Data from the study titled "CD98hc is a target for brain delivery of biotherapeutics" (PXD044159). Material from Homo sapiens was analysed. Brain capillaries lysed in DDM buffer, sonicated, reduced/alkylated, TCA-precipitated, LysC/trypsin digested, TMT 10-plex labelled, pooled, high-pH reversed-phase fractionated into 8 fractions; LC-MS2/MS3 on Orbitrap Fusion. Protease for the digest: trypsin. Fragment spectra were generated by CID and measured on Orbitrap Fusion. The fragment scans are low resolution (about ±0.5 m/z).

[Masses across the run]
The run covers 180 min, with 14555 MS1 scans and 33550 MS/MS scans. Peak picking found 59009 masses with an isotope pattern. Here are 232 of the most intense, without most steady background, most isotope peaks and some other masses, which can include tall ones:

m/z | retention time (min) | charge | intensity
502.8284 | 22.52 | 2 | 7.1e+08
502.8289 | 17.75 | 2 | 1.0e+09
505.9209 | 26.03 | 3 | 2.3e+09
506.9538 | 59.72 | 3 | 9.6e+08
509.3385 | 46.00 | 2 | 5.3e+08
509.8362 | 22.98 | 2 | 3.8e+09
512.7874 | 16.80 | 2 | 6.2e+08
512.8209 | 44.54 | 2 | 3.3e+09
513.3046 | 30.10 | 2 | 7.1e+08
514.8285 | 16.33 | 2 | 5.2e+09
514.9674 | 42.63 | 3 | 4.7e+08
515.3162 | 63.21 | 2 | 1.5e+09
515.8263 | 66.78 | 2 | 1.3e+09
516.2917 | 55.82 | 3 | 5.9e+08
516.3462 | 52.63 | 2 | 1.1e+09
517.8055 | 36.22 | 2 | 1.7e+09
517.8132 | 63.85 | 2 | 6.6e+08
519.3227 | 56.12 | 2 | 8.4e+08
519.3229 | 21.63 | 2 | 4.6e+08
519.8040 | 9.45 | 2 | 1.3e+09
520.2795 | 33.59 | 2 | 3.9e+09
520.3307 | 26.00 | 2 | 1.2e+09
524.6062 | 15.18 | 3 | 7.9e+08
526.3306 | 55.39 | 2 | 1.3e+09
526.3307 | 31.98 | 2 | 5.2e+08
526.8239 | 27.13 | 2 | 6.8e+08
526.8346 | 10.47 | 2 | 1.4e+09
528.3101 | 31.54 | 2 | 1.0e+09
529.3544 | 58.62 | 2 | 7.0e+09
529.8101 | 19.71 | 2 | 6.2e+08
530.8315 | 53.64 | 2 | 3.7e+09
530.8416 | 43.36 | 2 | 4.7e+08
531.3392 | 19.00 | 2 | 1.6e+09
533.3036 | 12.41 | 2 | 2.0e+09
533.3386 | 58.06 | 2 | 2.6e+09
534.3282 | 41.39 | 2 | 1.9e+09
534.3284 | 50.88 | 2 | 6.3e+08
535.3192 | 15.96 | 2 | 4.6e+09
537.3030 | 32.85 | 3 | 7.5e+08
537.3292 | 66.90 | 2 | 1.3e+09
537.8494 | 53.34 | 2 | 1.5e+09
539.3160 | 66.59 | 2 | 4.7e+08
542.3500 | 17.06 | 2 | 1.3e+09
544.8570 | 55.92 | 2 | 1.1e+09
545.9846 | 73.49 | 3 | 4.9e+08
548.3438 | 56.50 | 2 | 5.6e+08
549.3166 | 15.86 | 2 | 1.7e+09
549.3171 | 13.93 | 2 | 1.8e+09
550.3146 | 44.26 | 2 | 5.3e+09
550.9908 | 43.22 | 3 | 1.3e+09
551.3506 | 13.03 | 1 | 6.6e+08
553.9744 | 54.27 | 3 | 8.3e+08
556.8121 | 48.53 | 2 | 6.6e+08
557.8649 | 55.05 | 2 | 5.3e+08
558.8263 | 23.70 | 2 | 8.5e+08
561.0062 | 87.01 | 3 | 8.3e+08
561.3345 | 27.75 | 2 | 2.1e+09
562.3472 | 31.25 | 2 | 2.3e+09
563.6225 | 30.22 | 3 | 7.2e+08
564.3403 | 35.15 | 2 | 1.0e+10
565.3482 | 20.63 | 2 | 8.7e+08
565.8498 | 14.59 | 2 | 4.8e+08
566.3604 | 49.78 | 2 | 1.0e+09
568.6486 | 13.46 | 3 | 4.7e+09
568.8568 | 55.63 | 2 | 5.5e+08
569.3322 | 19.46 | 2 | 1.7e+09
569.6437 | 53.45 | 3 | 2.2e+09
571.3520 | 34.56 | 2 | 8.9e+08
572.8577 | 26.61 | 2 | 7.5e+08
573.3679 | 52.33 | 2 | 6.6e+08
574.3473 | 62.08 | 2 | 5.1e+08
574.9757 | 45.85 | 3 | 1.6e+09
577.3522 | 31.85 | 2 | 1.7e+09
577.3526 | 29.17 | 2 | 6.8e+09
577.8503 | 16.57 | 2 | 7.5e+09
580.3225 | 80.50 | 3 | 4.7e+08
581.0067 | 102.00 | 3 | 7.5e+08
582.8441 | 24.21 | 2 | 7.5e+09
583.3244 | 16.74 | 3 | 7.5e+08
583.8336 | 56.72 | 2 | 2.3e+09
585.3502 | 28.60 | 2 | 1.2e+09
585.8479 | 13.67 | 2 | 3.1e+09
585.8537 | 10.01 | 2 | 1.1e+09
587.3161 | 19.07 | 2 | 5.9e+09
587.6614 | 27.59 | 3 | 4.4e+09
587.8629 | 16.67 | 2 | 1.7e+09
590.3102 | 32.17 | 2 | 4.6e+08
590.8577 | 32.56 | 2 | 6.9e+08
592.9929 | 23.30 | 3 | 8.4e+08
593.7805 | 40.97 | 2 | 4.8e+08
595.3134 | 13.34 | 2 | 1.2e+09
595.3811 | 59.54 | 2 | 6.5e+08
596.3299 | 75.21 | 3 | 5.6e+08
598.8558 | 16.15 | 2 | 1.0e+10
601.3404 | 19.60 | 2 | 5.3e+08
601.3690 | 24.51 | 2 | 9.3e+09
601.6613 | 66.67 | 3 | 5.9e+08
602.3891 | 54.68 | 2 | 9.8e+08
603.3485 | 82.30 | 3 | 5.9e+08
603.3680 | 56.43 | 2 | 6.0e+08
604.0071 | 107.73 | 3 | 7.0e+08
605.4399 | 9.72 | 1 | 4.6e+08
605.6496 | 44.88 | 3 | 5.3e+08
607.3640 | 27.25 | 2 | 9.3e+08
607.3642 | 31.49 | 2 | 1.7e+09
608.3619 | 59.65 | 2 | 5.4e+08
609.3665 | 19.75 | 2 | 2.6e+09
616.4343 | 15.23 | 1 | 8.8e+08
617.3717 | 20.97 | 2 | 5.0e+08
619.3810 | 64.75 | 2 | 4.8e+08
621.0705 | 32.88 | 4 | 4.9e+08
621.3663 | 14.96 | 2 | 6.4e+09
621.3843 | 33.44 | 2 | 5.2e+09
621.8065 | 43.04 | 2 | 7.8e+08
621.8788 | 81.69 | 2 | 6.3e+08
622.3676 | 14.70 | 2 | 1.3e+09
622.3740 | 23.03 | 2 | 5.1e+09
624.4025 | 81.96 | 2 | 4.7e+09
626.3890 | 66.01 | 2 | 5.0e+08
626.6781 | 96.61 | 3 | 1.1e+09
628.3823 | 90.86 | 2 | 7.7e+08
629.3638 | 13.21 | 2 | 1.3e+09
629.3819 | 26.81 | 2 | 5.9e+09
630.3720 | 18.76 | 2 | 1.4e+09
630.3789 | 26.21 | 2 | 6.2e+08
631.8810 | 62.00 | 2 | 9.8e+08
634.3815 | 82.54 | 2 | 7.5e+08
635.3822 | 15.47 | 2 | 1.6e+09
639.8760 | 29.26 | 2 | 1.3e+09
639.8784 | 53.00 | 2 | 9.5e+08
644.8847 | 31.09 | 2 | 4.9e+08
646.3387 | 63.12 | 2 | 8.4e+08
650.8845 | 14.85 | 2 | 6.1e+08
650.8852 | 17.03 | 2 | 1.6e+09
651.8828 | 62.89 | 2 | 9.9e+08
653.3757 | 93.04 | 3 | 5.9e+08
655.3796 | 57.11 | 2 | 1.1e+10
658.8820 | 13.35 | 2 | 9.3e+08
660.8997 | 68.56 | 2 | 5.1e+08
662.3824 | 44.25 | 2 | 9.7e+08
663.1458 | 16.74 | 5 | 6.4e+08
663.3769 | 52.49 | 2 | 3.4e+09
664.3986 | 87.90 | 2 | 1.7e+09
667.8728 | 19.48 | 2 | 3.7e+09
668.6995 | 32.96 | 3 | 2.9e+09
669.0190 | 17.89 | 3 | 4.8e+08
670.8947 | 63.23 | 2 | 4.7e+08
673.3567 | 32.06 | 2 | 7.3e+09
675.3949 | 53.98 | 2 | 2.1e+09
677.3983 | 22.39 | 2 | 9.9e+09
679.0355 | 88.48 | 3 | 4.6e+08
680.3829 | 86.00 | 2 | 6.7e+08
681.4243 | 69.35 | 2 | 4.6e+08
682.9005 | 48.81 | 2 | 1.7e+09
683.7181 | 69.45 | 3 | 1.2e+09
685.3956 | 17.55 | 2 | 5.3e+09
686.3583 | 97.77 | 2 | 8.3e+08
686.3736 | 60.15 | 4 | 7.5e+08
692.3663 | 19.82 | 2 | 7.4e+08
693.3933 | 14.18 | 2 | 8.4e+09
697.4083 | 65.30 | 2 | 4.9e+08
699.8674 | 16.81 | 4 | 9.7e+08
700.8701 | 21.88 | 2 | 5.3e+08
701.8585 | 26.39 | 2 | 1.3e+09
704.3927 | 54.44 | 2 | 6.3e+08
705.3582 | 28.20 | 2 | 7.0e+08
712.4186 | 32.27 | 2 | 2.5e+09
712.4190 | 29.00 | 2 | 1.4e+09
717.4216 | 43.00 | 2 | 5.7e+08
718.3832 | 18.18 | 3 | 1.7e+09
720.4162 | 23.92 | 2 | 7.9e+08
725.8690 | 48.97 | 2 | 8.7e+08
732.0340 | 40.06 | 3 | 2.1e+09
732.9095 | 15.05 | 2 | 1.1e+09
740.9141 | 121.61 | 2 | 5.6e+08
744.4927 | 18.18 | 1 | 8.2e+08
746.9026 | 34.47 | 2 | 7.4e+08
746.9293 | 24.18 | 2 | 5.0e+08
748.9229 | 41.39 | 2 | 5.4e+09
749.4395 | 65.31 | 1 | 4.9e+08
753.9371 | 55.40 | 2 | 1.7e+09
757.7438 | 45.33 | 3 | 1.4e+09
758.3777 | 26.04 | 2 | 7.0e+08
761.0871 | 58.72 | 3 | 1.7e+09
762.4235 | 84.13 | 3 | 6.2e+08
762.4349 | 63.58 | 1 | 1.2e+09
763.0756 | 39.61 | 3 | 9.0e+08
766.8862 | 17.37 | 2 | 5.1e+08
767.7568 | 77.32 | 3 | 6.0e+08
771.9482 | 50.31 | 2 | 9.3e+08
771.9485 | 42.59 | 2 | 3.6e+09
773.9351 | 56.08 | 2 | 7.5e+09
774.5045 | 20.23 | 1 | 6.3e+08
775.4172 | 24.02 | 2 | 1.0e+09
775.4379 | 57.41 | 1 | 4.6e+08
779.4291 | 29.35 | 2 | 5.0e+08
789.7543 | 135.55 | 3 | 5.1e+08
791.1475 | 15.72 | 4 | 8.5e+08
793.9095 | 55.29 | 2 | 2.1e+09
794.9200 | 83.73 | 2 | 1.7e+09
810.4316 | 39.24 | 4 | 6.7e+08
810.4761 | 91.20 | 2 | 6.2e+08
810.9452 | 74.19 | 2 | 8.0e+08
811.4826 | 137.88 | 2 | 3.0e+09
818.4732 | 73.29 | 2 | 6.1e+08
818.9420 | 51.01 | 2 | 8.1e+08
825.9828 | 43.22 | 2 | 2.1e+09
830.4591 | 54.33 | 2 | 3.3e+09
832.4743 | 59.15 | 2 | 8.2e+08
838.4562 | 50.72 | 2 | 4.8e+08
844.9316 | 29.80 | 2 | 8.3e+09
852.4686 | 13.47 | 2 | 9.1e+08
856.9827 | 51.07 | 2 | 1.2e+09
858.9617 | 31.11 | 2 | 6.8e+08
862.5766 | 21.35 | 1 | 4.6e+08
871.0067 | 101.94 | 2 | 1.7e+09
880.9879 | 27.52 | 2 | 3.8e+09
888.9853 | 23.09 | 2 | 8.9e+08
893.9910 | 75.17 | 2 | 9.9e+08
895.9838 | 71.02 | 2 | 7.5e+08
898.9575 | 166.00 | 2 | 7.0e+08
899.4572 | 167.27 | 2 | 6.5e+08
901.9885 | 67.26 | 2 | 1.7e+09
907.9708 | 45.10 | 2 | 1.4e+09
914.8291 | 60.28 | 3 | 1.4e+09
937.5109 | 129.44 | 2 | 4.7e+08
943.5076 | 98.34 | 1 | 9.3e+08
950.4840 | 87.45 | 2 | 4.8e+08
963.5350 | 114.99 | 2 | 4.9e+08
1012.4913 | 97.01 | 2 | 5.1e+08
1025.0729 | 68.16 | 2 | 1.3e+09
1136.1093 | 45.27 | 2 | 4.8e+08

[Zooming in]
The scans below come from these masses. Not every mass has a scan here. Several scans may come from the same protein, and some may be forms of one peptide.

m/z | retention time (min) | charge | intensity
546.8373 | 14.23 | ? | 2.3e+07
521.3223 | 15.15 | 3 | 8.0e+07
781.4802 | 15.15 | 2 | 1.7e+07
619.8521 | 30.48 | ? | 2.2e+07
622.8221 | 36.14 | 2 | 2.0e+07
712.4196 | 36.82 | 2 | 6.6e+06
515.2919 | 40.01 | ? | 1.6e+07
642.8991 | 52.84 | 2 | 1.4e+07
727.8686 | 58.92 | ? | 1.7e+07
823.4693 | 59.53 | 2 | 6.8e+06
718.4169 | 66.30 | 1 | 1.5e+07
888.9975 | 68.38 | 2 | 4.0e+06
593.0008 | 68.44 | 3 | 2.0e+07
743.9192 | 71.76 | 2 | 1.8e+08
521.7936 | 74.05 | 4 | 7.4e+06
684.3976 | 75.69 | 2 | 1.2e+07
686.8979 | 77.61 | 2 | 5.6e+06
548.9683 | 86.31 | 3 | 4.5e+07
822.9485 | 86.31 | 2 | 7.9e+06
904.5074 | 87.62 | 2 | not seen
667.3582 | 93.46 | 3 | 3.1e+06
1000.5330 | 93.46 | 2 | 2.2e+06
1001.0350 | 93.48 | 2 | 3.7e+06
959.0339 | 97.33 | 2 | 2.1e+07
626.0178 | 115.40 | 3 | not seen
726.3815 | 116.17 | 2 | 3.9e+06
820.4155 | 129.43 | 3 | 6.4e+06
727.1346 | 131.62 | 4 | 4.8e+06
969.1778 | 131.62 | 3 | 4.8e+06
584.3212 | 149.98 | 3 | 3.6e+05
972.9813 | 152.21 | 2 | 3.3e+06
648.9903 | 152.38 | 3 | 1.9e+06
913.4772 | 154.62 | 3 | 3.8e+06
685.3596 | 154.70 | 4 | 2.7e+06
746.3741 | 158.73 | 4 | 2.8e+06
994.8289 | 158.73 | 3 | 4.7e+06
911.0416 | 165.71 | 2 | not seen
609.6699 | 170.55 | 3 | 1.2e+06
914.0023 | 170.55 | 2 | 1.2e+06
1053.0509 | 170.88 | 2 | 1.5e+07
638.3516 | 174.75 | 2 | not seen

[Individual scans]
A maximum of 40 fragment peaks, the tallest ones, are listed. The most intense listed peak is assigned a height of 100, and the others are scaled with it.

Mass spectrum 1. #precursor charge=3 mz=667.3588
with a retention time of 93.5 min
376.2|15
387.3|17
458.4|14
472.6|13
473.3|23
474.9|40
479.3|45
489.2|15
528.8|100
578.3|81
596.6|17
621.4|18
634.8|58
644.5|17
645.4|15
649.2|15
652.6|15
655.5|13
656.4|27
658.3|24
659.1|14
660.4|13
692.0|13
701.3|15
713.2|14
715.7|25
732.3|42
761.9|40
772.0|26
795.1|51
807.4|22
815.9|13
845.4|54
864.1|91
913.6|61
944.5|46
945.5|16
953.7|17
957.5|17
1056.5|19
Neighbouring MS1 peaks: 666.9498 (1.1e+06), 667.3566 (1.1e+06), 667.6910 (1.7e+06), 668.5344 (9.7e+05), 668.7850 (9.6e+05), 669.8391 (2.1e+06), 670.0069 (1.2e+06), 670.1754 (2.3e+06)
Matches:
- (tmt)-MQPDQQVVINC(cam)AIVR [0.99]
Fragment assignments: b7++ at 528.8, b13++ at 864.1, b8++ at 578.3, b14++ at 913.6, b9++ at 634.8, y7 at 845.4, y8 at 944.5, y6 at 732.3, b11++ at 772.0, b12++ at 807.4, b7 at 1056.5, b6 at 957.5, y3 at 387.3, y8 M+1 at 945.5, b4 at 701.3, b2 at 489.2, y4 at 458.4, b10++ at 692.0

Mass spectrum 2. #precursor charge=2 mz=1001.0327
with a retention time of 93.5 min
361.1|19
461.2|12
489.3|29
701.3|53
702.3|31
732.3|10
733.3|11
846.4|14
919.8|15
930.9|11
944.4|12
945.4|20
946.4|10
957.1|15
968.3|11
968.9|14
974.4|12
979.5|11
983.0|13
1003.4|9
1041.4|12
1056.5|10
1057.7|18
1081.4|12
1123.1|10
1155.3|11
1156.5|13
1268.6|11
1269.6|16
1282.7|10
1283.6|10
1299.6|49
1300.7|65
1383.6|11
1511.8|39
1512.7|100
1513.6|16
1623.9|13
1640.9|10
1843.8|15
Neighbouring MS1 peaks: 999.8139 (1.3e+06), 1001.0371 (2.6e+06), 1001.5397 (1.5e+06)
Relative to scan 1, the neutral mass is about 1.00 Da heavier. Shared peaks include scan 1's b2, b4 and b7.
Matches:
- (tmt)-MQPDQQVVIN(deam)C(cam)AIVR [0.75]
- something else [0.25]
Fragment assignments: y13 at 1512.7, y11 at 1300.7, b4 at 701.3, b4 M+1 at 702.3, b2 at 489.3, y8 at 945.4, b1 at 361.1, y13 M+1 at 1513.6, y7 at 846.4, a2 at 461.2, b9 at 1268.6, y6 at 733.3, b10 at 1383.6, y11-NH3 at 1283.6, b7 at 1056.5, y8 M+1 at 946.4, y14 at 1640.9

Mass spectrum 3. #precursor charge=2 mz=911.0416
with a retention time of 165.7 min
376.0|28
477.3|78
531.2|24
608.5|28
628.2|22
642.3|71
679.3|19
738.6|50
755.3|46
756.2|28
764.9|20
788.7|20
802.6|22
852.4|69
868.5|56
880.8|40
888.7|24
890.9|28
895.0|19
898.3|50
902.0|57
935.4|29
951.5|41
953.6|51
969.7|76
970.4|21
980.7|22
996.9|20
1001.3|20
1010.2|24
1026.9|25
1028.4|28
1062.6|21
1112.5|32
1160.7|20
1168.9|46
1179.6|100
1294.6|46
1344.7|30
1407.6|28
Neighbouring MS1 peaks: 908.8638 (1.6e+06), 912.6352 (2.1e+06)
Matches:
- (tmt)-AIIDILTPYDTK(tmt) [0.99]
Fragment assignments: y8 at 1179.6, y2 at 477.3, b7 at 969.7, b4 at 642.3, y5 at 852.4, precursor-H2O++ at 902.0, b6 at 868.5, y6 at 953.6, y4 at 755.3, y9 at 1294.6, b7-H2O at 951.5, b10 at 1344.7, y6-H2O at 935.4, y10 at 1407.6, y4 M+1 at 756.2

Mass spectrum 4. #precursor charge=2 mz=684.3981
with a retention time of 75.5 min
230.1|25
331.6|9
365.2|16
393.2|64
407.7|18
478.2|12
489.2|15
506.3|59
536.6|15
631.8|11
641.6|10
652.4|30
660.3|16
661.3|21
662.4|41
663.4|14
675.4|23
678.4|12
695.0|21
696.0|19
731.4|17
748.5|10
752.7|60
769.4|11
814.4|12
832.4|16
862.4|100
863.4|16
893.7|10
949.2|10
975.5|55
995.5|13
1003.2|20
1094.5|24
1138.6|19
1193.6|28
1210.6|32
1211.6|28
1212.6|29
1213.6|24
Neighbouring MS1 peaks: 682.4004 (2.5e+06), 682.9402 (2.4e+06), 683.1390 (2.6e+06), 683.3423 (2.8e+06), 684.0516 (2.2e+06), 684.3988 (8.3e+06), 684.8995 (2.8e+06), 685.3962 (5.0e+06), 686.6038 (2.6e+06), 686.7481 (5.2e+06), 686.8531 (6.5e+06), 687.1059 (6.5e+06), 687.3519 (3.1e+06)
Matches:
- (tmt)-YLPQTYVVR [0.99]
Fragment assignments: y7 at 862.4, b1 at 393.2, b2 at 506.3, y8 at 975.5, b8 at 1193.6, b7 at 1094.5, precursor-H2O++ at 675.4, b4 at 731.4, a1 at 365.2, y7 M+1 at 863.4, b5 at 832.4, b6 at 995.5, a2 at 478.2, b5-H2O at 814.4

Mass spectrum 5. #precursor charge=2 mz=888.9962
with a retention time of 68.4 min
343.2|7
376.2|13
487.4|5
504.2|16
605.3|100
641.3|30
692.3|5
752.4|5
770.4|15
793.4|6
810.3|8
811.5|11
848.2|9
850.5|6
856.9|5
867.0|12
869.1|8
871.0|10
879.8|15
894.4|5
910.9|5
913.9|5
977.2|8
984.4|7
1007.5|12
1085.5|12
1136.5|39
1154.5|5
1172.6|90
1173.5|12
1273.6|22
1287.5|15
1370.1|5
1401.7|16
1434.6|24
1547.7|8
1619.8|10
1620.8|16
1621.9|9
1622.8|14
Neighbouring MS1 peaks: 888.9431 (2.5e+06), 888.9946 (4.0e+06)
Matches:
- (tmt)-LFDSTTLEHQK(tmt) [0.99]
Fragment assignments: b3 at 605.3, y8 at 1172.6, b8 at 1136.5, y3 at 641.3, y10 at 1434.6, b9 at 1273.6, y2 at 504.2, b10 at 1401.7, precursor-H2O++ at 879.8, y9 at 1287.5, y4 at 770.4, y1 at 376.2, y8 M+1 at 1173.5, b7 at 1007.5, y7 at 1085.5, y6 at 984.4, b1 at 343.2, b5 at 793.4, y8-H2O at 1154.5, b4 at 692.3, b6 at 894.4, y4-H2O at 752.4

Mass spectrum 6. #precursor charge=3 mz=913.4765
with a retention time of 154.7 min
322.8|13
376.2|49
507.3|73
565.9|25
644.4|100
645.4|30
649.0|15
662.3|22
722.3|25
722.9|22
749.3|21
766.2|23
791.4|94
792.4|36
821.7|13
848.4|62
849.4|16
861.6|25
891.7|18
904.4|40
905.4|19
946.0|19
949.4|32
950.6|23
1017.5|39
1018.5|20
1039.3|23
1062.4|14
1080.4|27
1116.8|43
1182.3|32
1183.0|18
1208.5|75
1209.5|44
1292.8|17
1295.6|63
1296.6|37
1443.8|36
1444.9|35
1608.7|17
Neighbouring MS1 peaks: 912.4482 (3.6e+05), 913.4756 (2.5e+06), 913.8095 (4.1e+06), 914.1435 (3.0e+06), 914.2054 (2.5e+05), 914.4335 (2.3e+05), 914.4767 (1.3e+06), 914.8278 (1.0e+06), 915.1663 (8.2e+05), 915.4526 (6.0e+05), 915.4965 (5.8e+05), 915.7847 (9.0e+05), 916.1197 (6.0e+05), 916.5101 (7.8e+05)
Matches:
- (tmt)-DTSESVTMQSPTDILLFHMK(tmt) [0.99]
Fragment assignments: y3 at 644.4, y4 at 791.4, b9 at 1208.5, y2 at 507.3, b10 at 1295.6, b6 at 848.4, y1 at 376.2, b9 M+1 at 1209.5, b18++ at 1116.8, y5 at 904.4, y6 at 1017.5, b10 M+1 at 1296.6, y4 M+1 at 792.4, y10 at 1443.8, y10 M+1 at 1444.9, b7 at 949.4, b19++ at 1182.3, y3 M+1 at 645.4, b8 at 1080.4, y7++ at 565.9, b14++ at 861.6, y10++ at 722.3, y16++ or b17-H2O++ at 1039.3, y11++ at 766.2, b7 M+1 at 950.6, b4 at 662.3, b5 at 749.3, y6 M+1 at 1018.5, y14++ at 946.0, y5 M+1 at 905.4, b13 at 1608.7, b6 M+1 at 849.4, b8-H2O at 1062.4, y3++ at 322.8

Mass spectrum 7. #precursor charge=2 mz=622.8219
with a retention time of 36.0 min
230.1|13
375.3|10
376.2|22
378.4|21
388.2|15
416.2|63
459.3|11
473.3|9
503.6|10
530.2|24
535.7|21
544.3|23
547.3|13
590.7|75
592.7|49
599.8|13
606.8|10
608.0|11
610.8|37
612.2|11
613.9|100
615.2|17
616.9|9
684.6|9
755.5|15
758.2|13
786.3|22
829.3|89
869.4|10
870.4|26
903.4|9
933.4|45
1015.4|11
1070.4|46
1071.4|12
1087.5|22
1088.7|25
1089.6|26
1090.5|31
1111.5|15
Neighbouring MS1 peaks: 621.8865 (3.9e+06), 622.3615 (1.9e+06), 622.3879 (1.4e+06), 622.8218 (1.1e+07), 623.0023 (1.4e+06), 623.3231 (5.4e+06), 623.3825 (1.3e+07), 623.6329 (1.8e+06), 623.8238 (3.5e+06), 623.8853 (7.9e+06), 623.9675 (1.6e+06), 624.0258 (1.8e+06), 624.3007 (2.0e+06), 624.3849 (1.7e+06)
Matches:
- (tmt)-GEPSWFHR [0.95]
Fragment assignments: precursor-H2O++ at 613.9, y6 at 829.3, b2 at 416.2, b7 at 1070.4, b6 at 933.4, b5 at 786.3, b7++ at 535.7, a2 at 388.2, b7 M+1 at 1071.4, y3 at 459.3

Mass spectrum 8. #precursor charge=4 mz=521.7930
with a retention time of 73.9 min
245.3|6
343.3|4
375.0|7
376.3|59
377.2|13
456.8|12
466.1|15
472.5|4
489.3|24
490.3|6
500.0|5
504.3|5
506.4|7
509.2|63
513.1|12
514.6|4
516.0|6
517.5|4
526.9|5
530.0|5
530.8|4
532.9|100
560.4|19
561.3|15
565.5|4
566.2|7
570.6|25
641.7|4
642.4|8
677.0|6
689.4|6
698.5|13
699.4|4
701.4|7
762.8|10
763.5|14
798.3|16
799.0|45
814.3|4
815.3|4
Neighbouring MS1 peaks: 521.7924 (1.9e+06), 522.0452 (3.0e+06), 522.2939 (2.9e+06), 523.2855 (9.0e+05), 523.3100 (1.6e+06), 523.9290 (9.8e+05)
Matches:
- (tmt)-SENTAIHHYLEALK(tmt) [0.99]
Fragment assignments: b12+++ at 532.9, y11+++ or b11+++ at 509.2, y1 at 376.3, b13+++ at 570.6, y2 at 489.3, y3 at 560.4, b12++ at 798.3, b10+++ at 466.1, b10++ at 698.5, y1 M+1 at 377.2, b11++ or y11++ at 762.8, y9++ at 677.0, y4 at 689.4, y2++ at 245.3, y2 M+1 at 490.3

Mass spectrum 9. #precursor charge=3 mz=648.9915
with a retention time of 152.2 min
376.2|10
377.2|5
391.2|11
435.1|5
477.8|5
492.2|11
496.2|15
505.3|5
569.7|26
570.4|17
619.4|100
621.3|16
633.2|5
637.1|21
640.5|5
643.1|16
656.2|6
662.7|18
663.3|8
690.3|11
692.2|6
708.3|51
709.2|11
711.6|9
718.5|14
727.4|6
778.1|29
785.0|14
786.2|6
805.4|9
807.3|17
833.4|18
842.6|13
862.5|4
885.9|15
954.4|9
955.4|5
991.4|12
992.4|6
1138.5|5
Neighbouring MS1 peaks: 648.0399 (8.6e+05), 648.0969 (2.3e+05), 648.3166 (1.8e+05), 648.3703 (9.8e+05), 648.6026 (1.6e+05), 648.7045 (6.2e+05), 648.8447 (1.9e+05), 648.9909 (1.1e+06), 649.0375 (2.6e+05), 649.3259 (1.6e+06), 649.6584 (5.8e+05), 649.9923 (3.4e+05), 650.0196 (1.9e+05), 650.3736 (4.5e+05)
Matches:
- (tmt)-FSPMLGEFVSETESR [0.99]
Fragment assignments: b9++ at 619.4, y6 at 708.3, b12++ at 778.1, b8++ at 569.7, b10++ at 662.7, b13-H2O++ at 833.4, y7 at 807.3, precursor-H2O+++ at 643.1, y5 at 621.3, b7++ at 496.2, b14++ at 885.9, y14++ at 785.0, b11-H2O++ at 718.5, b13++ at 842.6, b7 at 991.4, y6 M+1 at 709.2, y6-H2O at 690.3, y4 at 492.2, y3 at 391.2, b5 at 805.4, y8 at 954.4, b7 M+1 at 992.4, b11++ at 727.4, b4 at 692.2, b1 at 377.2, y8 M+1 at 955.4, b8 at 1138.5, y8++ at 477.8, b6 at 862.5

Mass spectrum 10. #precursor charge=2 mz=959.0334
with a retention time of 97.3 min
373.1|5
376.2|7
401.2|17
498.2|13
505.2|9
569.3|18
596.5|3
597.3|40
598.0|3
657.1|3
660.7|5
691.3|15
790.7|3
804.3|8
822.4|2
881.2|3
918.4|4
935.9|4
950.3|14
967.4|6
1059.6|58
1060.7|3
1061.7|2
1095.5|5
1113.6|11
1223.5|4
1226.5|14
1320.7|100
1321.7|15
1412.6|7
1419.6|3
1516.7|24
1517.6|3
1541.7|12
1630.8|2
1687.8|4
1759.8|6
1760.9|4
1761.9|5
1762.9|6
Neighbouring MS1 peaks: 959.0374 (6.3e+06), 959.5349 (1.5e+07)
Matches:
- (tmt)-GNPVPQQYLWEK(tmt) [0.99]
Fragment assignments: y8 at 1320.7, b4 at 597.3, y10 at 1516.7, a4 at 569.3, b2 at 401.2, y8 M+1 at 1321.7, y3 at 691.3, b9 at 1226.5, b3 at 498.2, b11 at 1541.7, b8 at 1113.6, y2 at 505.2, y1 at 376.2, b10 at 1412.6, y5 at 967.4, y8++ at 660.7, a2 at 373.1, y7 at 1223.5, y10 M+1 at 1517.6, y9 at 1419.6, y11 at 1630.8, b6 at 822.4

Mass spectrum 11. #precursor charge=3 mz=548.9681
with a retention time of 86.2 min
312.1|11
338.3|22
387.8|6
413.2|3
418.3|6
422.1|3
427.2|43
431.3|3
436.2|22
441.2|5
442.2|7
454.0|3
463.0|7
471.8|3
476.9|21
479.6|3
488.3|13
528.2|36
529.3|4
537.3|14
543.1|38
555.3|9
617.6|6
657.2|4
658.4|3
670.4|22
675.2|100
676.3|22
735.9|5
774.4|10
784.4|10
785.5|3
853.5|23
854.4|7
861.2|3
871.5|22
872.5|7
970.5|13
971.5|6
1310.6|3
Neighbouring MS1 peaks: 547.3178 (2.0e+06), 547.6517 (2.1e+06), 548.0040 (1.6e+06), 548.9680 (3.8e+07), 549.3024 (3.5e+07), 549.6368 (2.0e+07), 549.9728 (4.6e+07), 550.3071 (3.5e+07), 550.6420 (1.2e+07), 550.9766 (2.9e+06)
Matches:
- (tmt)-IVLDNSVFSEHR [0.99]
Fragment assignments: y5 at 675.2, b6-H2O++ at 427.2, precursor-H2O+++ at 543.1, y4 at 528.2, b6-H2O at 853.5, b4 at 670.4, y5 M+1 at 676.3, b6++ at 436.2, b6 at 871.5, y5++ at 338.3, b7-H2O++ at 476.9, b7 at 970.5, y8++ at 488.3, y2 at 312.1, b5 at 784.4, y6 at 774.4, b3 at 555.3, b6 M+1 at 872.5, b2 at 442.2, y6++ at 387.8, b7 M+1 at 971.5, y3 at 441.2, b11++ at 735.9, y5-H2O at 657.2, y4 M+1 at 529.3, y7++ at 431.3, y7-H2O++ at 422.1, b5 M+1 at 785.5

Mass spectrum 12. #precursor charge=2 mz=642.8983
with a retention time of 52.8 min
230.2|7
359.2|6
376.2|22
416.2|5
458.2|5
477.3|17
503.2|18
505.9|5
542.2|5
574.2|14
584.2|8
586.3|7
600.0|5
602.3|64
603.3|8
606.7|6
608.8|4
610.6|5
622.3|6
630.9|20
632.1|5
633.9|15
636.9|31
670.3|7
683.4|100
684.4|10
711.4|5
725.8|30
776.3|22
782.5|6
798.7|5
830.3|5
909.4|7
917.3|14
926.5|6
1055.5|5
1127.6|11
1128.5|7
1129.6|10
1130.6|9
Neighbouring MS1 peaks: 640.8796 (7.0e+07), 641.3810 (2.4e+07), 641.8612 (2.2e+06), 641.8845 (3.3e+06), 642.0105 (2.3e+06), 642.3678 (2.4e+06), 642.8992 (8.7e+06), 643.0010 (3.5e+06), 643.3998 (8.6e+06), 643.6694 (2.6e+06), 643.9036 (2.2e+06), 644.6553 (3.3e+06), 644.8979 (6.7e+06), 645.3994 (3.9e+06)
Matches:
- (tmt)-EGSVPPLK(tmt) [0.99]
Fragment assignments: y4 at 683.4, b4 at 602.3, y1 at 376.2, b3 at 503.2, precursor-H2O++ at 633.9, a4 at 574.2, y4 M+1 at 684.4, b4-H2O at 584.2, b4 M+1 at 603.3, y3 at 586.3, b7 at 909.4, y7 at 926.5, y5 at 782.5, b2 at 416.2

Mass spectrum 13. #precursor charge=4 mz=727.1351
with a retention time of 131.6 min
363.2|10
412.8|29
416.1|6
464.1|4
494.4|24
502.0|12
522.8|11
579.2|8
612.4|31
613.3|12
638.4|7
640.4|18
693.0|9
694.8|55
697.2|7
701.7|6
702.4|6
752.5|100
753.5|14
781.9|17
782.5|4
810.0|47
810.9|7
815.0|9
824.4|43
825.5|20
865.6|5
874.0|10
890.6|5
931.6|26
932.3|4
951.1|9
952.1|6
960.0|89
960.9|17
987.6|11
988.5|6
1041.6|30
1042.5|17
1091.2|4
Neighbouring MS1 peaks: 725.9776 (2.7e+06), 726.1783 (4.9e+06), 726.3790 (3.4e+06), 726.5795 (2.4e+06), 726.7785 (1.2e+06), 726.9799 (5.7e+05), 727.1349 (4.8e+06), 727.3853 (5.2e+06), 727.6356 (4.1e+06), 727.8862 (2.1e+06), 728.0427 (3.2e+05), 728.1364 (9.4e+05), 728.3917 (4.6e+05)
Matches:
- (tmt)-TPALIVYGDQDPMGQTSFEHLK(tmt) [0.90]
Fragment assignments: y11++ at 752.5, y15++ at 960.0, y16+++ at 694.8, y12++ at 810.0, b6 at 824.4, b4 at 612.4, y16++ at 1041.6, b6++ at 412.8, y14++ at 931.6, b7++ at 494.4, b6 M+1 at 825.5, y15+++ at 640.4, b4 M+1 at 613.3, y11+++ at 502.0, b7 at 987.6, b8++ at 522.8, y13++ at 874.0, y15-H2O++ at 951.1, b11-H2O++ at 693.0, y9++ at 638.4, b7 M+1 at 988.5, b11++ at 701.7, y17++ at 1091.2

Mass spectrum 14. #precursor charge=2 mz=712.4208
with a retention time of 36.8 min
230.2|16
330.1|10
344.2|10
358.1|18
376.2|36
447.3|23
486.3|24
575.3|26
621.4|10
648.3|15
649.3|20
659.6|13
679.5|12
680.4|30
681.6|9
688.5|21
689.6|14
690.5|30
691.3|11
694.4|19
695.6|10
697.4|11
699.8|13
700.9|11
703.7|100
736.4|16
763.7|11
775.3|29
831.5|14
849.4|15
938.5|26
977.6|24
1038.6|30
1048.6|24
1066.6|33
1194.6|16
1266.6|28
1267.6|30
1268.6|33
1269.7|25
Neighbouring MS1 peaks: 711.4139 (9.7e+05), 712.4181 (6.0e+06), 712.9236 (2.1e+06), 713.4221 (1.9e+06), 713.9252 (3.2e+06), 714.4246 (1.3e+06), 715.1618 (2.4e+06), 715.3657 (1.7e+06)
Matches:
- (tmt)-QQYSIQAK(tmt) [0.99]
Fragment assignments: precursor-H2O++ at 703.7, y1 at 376.2, y7 at 1066.6, y5 at 775.3, y6 at 938.5, y3 at 575.3, b2 at 486.3, b7 or y7-H2O at 1048.6, b6 at 977.6, y2 at 447.3, y4 at 688.5, b3 at 649.3, b1 at 358.1, b4 at 736.4, b5 at 849.4, b5-H2O at 831.5, a3 at 621.4, a1 at 330.1

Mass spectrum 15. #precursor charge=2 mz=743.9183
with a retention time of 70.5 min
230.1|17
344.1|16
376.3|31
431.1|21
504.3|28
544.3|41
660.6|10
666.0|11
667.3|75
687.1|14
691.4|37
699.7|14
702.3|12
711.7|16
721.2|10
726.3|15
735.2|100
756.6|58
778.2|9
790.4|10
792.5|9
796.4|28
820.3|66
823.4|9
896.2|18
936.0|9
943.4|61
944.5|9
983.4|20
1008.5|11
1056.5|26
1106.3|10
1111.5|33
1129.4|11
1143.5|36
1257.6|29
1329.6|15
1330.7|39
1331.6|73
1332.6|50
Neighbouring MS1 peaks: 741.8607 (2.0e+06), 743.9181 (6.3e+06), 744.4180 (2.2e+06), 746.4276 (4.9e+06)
Matches:
- (tmt)-NSLFEYQK(tmt) [0.99]
Fragment assignments: precursor-H2O++ at 735.2, y3 at 667.3, b5 at 820.3, y5 at 943.4, b3 at 544.3, b4 at 691.4, y7 at 1143.5, b7 at 1111.5, y1 at 376.3, y4 at 796.4, y2 at 504.3, y6 at 1056.5, b2 at 431.1, b6 at 983.4, b1 at 344.1, y5 M+1 at 944.5

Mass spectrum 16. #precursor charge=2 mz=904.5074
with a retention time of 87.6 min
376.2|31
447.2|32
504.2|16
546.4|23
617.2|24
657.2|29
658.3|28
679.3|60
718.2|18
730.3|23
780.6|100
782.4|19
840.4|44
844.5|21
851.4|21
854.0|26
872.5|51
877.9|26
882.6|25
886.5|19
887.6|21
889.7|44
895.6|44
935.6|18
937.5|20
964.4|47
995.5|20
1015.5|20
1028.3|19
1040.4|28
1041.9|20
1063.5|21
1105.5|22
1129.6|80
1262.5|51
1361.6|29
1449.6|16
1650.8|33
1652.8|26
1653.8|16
Matches:
- (tmt)-SC(cam)SDTALNAIVAK(tmt) [0.99]
Fragment assignments: y9 at 1129.6, b4 at 679.3, b10 at 1262.5, b7 at 964.4, precursor-H2O++ at 895.6, y2 at 447.2, y1 at 376.2, b11 at 1361.6, y5 at 730.3, y3 at 546.4, y6 at 844.5, b6 at 851.4

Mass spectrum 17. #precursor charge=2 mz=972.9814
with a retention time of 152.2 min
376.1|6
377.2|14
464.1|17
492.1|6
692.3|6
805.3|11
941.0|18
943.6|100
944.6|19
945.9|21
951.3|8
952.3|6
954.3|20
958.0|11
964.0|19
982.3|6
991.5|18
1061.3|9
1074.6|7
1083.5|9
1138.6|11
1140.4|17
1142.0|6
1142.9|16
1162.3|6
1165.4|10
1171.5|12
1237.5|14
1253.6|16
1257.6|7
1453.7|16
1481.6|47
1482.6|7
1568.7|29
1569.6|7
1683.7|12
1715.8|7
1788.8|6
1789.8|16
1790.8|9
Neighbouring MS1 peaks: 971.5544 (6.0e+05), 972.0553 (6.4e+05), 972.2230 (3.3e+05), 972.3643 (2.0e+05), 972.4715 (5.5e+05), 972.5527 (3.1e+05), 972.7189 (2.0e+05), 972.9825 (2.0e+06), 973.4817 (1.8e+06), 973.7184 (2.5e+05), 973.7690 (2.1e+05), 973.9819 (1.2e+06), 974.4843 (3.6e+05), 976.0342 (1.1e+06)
Same neutral mass as scan 9, at another charge and at about the same time. Shared peaks include scan 9's b1, b4, b5, b7, b8, y4 and y8.
Matches:
- (tmt)-FSPMLGEFVSETESR [0.99]
Fragment assignments: y13 at 1481.6, y14 at 1568.7, y8 at 954.3, precursor-H2O++ at 964.0, b7 at 991.5, y10 at 1140.4, b2 at 464.1, y11 at 1253.6, b11 at 1453.7, b9 at 1237.5, b1 at 377.2, b13 at 1683.7, b5 at 805.3, b8 at 1138.6, y9 at 1083.5, y13 M+1 at 1482.6, y14 M+1 at 1569.6, b4 at 692.3, y4 at 492.1

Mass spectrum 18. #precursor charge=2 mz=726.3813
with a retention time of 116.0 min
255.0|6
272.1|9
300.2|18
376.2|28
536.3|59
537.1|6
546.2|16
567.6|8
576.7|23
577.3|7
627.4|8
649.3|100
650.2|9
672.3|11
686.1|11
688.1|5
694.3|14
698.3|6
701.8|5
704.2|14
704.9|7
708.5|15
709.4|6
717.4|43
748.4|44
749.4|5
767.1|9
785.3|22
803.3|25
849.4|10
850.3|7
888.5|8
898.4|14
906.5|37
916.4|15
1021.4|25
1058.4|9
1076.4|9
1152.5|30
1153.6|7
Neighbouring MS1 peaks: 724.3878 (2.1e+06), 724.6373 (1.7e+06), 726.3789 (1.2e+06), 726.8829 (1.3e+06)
Matches:
- WLMDGTVLC(cam)K(tmt) [0.99]
Fragment assignments: y3 at 649.3, y2 at 536.3, y4 at 748.4, precursor-H2O++ at 717.4, y6 at 906.5, y8 at 1152.5, y1 at 376.2, b7 at 803.3, y7 at 1021.4, y8++ at 576.7, b7-H2O at 785.3, b2 at 300.2, b4 at 546.2, b8 at 916.4, b6 at 704.2, b8-H2O at 898.4, b6-H2O at 686.1, y5 at 849.4, b9 at 1076.4, y3 M+1 at 650.2, b9-H2O at 1058.4, a2 at 272.1, y6-H2O at 888.5, y8 M+1 at 1153.6, y5 M+1 at 850.3, y2 M+1 at 537.1, y4 M+1 at 749.4

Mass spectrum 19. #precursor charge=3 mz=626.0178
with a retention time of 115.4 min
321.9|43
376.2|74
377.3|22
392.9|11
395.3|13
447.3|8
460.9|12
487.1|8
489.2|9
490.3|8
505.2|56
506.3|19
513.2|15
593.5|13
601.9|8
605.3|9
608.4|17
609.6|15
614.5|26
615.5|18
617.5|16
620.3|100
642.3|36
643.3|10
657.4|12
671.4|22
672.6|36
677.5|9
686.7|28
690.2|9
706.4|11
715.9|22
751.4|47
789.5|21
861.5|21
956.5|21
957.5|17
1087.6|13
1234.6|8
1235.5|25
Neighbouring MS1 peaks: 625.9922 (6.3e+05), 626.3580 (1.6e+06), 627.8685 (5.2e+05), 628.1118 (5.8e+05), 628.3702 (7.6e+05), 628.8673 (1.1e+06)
Matches:
- (tmt)-VTAIGIGDMFHEK(tmt) [0.99]
Fragment assignments: precursor-H2O+++ at 620.3, y1 at 376.2, y2 at 505.2, b12++ at 751.4, y3++ at 321.9, y3 at 642.3, b11++ at 686.7, b4 at 614.5, y1 M+1 at 377.3, b5 at 671.4, y4 at 789.5, b8 at 956.5, y2 M+1 at 506.3, y4++ at 395.3, b9 at 1087.6, y5++ at 460.9, b6++ at 392.9, y3 M+1 at 643.3, b11-H2O++ at 677.5, b10 at 1234.6

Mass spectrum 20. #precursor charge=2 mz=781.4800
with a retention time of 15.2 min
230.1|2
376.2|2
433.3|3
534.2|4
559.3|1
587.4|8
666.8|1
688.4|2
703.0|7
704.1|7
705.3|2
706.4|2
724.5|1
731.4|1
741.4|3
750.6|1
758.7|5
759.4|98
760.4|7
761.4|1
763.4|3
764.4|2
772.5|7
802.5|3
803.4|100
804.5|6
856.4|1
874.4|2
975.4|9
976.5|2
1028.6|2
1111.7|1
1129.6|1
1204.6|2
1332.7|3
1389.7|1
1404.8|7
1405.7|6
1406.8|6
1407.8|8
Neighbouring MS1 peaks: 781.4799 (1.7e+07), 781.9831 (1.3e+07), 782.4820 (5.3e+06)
Matches:
- (tmt)-K(tmt)TDPQTGK(tmt) [0.99]
Fragment assignments: b3 at 803.4, y5 at 759.4, y7 at 975.4, b1 at 587.4, y5 M+1 at 760.4, precursor-H2O++ at 772.5, b3 M+1 at 804.5, y3 at 534.2, y2 at 433.3, y5-H2O at 741.4, b5 at 1028.6, y6 at 874.4, b2 at 688.4, y1 at 376.2, y7 M+1 at 976.5, b6 at 1129.6

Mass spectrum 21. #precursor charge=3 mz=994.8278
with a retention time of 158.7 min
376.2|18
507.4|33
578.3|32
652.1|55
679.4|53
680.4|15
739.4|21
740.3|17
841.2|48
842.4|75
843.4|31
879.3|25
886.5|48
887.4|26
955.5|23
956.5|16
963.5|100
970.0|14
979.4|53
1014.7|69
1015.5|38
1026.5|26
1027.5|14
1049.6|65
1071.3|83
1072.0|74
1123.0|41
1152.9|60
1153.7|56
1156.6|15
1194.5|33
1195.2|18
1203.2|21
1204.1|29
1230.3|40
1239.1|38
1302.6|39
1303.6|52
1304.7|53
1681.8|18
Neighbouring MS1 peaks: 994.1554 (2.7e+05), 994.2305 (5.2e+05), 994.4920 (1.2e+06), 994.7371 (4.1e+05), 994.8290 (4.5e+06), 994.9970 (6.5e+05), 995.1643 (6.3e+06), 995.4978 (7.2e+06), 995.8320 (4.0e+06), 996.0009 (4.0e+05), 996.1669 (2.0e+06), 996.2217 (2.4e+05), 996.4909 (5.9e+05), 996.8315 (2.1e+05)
Matches:
- (tmt)-GSIHDFPGFDPNQDAEALYTAMK(tmt) [0.99]
Fragment assignments: b18++ at 1071.3, y5 at 842.4, b17++ at 1014.7, b19++ at 1152.9, b10++ at 652.1, b16++ at 979.4, y4 at 679.4, b6 at 886.5, y13++ at 841.2, b10 at 1302.6, y2 at 507.4, y3 at 578.3, y5 M+1 at 843.4, b6 M+1 at 887.4, y7 at 1026.5, b14++ at 879.3, y6 at 955.5, b20++ at 1203.2, b5 at 739.4, y1 at 376.2, y6 M+1 at 956.5, y4 M+1 at 680.4, y7 M+1 at 1027.5, b16-H2O++ at 970.0

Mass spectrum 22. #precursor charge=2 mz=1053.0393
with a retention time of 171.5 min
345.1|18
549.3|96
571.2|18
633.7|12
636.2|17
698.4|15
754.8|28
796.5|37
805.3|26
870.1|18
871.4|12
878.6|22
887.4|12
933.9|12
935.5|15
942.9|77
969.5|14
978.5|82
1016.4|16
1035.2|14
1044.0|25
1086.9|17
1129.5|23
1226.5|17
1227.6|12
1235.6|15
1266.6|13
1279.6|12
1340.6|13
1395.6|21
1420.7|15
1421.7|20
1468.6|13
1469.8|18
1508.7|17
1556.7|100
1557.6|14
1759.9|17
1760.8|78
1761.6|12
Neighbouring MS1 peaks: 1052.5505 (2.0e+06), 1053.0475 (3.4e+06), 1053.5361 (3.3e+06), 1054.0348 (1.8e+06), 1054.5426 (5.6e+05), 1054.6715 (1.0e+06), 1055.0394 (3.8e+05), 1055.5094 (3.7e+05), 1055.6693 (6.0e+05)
Matches: unassigned

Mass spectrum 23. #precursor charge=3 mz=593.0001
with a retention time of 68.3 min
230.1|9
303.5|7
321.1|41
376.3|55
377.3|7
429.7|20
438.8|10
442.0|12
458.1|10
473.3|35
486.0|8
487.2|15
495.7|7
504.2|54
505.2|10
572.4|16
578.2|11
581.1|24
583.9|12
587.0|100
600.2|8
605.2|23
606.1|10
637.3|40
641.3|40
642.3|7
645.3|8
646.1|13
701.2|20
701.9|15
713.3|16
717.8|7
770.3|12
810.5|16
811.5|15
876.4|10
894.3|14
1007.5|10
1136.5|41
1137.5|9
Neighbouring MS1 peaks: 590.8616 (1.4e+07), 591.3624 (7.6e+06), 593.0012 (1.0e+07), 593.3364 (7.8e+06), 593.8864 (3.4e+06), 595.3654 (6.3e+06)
Same neutral mass as scan 5, at another charge and at about the same time. Recurring here: scan 5's b3, b6, b7, b8, y1, y2, y3 and y4.
Matches:
- (tmt)-LFDSTTLEHQK(tmt) [0.99]
Fragment assignments: y1 at 376.3, y2 at 504.2, y3++ at 321.1, b8 at 1136.5, b9++ at 637.3, y3 at 641.3, b3 at 605.2, b10++ at 701.2, y2-NH3 at 487.2, b6 at 894.3, y4 at 770.3, y5++ at 442.0, y8-NH3++ or y8-H2O++ at 578.2, y2 M+1 at 505.2, b6-H2O++ at 438.8, b6-H2O at 876.4, b7 at 1007.5, b3 M+1 at 606.1, b8 M+1 at 1137.5, y1 M+1 at 377.3, y10++ at 717.8, y3 M+1 at 642.3

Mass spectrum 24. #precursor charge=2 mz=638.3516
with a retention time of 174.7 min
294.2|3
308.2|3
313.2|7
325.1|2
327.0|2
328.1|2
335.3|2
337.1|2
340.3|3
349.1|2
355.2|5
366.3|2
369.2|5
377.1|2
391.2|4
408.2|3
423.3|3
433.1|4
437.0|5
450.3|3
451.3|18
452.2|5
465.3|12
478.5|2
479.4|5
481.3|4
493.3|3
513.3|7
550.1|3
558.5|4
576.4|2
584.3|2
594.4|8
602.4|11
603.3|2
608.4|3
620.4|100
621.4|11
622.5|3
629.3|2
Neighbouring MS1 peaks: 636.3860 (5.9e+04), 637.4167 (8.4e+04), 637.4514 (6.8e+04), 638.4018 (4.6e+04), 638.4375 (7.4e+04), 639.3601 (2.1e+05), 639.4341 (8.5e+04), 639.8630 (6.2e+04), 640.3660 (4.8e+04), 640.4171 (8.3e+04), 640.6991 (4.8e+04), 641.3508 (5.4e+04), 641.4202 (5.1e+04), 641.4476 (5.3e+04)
Matches: unidentified

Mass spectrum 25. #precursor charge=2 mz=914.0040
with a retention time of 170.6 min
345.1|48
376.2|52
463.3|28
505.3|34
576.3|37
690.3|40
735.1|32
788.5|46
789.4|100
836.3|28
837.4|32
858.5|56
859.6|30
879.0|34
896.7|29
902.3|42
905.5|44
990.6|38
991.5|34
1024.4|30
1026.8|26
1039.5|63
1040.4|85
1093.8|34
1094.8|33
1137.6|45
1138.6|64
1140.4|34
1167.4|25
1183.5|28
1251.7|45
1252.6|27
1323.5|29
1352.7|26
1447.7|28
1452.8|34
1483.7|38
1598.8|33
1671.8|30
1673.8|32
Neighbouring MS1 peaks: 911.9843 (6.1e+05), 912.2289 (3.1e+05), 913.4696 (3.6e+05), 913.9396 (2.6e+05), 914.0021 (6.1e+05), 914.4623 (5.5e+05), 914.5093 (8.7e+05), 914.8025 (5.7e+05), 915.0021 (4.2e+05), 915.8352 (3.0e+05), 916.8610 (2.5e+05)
Matches:
- (tmt)-N(deam)MTLFSDLVAEK(tmt) [0.95]
Fragment assignments: b7 at 1039.5, y1 at 376.2, b1 at 345.1, y5 at 788.5, b9 at 1251.7, y8 at 1137.6, b4 at 690.3, y7 at 990.6, y3 at 576.3, y2 at 505.3, b5 at 837.4, b9 M+1 at 1252.6

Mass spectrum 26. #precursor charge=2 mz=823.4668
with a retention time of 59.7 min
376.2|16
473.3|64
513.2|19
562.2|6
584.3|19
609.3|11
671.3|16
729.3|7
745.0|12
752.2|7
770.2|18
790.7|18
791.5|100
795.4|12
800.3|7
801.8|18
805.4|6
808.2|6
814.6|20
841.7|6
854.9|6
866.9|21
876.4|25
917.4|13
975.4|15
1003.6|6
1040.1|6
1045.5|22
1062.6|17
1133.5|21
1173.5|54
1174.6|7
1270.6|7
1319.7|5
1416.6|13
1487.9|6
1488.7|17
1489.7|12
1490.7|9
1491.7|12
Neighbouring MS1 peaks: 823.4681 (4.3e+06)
Matches:
- (tmt)-PGEASVFQQPK(tmt) [0.99]
Fragment assignments: y2 at 473.3, b9 at 1173.5, y5 at 876.4, b8 at 1045.5, y8 at 1133.5, precursor-H2O++ at 814.6, b3 at 513.2, b4 at 584.3, b6 at 770.2, y7 at 1062.6, b5 at 671.3, y1 at 376.2, y6 at 975.4, b7 at 917.4, b10 at 1270.6, b9 M+1 at 1174.6, y4 at 729.3, y10 at 1319.7

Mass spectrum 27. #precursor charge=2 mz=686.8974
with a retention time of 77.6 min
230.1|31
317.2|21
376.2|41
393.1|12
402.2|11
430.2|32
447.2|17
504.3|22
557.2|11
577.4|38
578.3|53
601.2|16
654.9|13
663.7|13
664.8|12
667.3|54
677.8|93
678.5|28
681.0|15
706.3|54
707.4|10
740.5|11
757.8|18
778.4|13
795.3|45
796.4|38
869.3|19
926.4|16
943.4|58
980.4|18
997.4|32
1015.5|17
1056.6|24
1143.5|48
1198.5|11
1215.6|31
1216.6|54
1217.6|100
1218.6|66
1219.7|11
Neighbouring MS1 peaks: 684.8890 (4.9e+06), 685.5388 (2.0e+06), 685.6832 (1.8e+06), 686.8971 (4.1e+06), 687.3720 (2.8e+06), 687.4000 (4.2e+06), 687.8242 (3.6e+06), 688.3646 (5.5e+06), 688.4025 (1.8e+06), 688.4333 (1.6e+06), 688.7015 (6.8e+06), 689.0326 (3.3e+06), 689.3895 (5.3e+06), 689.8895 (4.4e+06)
Against scan 15, this peptide measures about 114.04 Da lighter. Recurring here: that scan's y1, y2, y3, y4, y5 and y6. Shifted by that mass: scan 15's b2 to 317.2 (b1 here), b3 to 430.2 (b2 here), b4 to 577.4 (b3 here), b5 to 706.3 (b4 here), b6 to 869.3 (b5 here).
Matches:
- (tmt)-SLFEYQK(tmt) [0.99]
Fragment assignments: precursor-H2O++ at 677.8, y5 at 943.4, b4 at 706.3, y3 at 667.3, y1 at 376.2, b3 at 577.4, y4 at 796.4, b6 at 997.4, b2 at 430.2, y6 at 1056.6, y2 at 504.3, b1 at 317.2, b5 at 869.3, b6-NH3 at 980.4, y5-NH3 at 926.4, y4-H2O at 778.4, a2 at 402.2, b4 M+1 at 707.4

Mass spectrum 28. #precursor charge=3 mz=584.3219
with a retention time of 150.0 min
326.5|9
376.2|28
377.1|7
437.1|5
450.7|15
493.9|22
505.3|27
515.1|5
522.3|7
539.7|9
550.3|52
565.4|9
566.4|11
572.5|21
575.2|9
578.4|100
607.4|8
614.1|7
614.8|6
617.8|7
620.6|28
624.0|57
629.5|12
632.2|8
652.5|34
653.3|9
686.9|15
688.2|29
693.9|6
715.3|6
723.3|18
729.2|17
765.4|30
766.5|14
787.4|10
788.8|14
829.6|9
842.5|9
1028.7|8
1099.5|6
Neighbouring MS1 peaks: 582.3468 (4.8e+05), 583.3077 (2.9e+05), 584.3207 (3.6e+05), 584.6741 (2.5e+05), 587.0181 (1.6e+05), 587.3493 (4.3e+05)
Matches:
- (tmt)-DLGTLSGIGTLDGFR [0.90]
Fragment assignments: precursor-H2O+++ at 578.4, y7 at 765.4, b8++ or y4 at 493.9, b10++ at 572.5, b5 at 729.2, b12++ at 686.9, b14++ at 788.8, y7 M+1 at 766.5, b11++ at 629.5, b9++ at 522.3, b13++ at 715.3, b3 at 515.1, b7++ at 437.1

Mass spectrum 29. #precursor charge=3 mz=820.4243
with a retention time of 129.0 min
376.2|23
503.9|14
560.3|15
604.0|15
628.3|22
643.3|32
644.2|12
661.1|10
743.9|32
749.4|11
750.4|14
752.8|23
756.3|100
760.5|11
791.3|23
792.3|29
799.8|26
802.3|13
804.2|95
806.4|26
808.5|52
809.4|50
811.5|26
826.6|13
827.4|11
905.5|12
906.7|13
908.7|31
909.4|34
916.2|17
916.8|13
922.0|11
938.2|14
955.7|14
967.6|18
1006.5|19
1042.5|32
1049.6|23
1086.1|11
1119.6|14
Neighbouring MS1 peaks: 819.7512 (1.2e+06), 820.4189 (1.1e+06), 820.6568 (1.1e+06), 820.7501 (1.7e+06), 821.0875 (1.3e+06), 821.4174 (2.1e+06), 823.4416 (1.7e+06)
Matches: no reliable match

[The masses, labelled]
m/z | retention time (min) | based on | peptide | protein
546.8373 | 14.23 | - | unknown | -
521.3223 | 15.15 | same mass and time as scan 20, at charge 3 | (tmt)-K(tmt)TDPQTGK(tmt) | GPD2
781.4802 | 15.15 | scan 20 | (tmt)-K(tmt)TDPQTGK(tmt) | GPD2
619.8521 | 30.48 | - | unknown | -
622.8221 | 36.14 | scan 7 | (tmt)-GEPSWFHR | TAGLN3
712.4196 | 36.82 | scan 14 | (tmt)-QQYSIQAK(tmt) | PLEKHG3
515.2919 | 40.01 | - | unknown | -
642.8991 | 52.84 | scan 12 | (tmt)-EGSVPPLK(tmt) | CADM3
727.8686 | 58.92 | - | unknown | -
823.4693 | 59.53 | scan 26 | (tmt)-PGEASVFQQPK(tmt) | EXOC2
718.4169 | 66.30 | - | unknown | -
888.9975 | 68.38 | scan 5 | (tmt)-LFDSTTLEHQK(tmt) | EIF3I
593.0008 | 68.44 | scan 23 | (tmt)-LFDSTTLEHQK(tmt) | EIF3I
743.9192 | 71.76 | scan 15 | (tmt)-NSLFEYQK(tmt) | FGA
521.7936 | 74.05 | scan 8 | (tmt)-SENTAIHHYLEALK(tmt) | IFIT5
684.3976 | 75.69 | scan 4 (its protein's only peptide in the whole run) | (tmt)-YLPQTYVVR | ITM2A (rests on one peptide)
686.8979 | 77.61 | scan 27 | (tmt)-SLFEYQK(tmt) | FGA
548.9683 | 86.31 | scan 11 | (tmt)-IVLDNSVFSEHR | CLTC (or a close relative)
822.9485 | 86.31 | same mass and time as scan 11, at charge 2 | (tmt)-IVLDNSVFSEHR | CLTC (or a close relative)
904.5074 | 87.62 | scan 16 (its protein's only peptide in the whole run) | (tmt)-SC(cam)SDTALNAIVAK(tmt) | CDR2L (rests on one peptide)
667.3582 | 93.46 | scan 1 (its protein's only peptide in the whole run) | (tmt)-MQPDQQVVINC(cam)AIVR | VASP (rests on one peptide)
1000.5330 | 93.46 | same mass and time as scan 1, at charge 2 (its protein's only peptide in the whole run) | (tmt)-MQPDQQVVINC(cam)AIVR | VASP (rests on one peptide)
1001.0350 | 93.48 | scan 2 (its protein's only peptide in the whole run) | (tmt)-MQPDQQVVIN(deam)C(cam)AIVR (uncertain) | VASP, if the peptide is right (rests on one peptide)
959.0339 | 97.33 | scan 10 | (tmt)-GNPVPQQYLWEK(tmt) | CADM3
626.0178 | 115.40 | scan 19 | (tmt)-VTAIGIGDMFHEK(tmt) | COL6A2
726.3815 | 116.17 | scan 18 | WLMDGTVLC(cam)K(tmt) | TAGLN3
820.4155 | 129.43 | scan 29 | unknown | -
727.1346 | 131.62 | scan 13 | (tmt)-TPALIVYGDQDPMGQTSFEHLK(tmt) | ABHD14B
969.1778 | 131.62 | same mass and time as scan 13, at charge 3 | (tmt)-TPALIVYGDQDPMGQTSFEHLK(tmt) | ABHD14B
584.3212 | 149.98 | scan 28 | (tmt)-DLGTLSGIGTLDGFR | FGA
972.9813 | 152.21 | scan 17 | (tmt)-FSPMLGEFVSETESR | FGA
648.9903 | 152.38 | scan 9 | (tmt)-FSPMLGEFVSETESR | FGA
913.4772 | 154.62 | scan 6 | (tmt)-DTSESVTMQSPTDILLFHMK(tmt) | COL6A2
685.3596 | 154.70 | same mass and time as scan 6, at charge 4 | (tmt)-DTSESVTMQSPTDILLFHMK(tmt) | COL6A2
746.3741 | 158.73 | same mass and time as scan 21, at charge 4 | (tmt)-GSIHDFPGFDPNQDAEALYTAMK(tmt) | ANXA6
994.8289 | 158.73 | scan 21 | (tmt)-GSIHDFPGFDPNQDAEALYTAMK(tmt) | ANXA6
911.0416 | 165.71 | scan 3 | (tmt)-AIIDILTPYDTK(tmt) | PIP4K2B
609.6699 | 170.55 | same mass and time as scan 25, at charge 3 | (tmt)-N(deam)MTLFSDLVAEK(tmt) | COL6A2
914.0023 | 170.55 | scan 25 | (tmt)-N(deam)MTLFSDLVAEK(tmt) | COL6A2
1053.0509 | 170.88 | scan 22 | unknown | -
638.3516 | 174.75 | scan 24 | unknown | -

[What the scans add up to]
- Scans 6, 19 and 25: 3 peptides of Collagen alpha-2(VI) chain (COL6A2, P12110). These scans cover residues 52-71, 754-766 and 785-796 of its 1019 residues.
- Scans 7 and 18: 2 peptides of Transgelin-3 (TAGLN3, Q9UI15). These scans cover residues 55-64 and 146-153 of its 199 residues.
- Scans 9, 15, 17, 27 and 28: 4 peptides of Fibrinogen alpha chain (FGA, P02671). These scans cover residues 90-97, 496-510 and 533-547 of its 866 residues.
- Scans 10 and 12: 2 peptides of Cell adhesion molecule 3 (CADM3, Q8N126). These scans cover residues 258-277 of its 398 residues.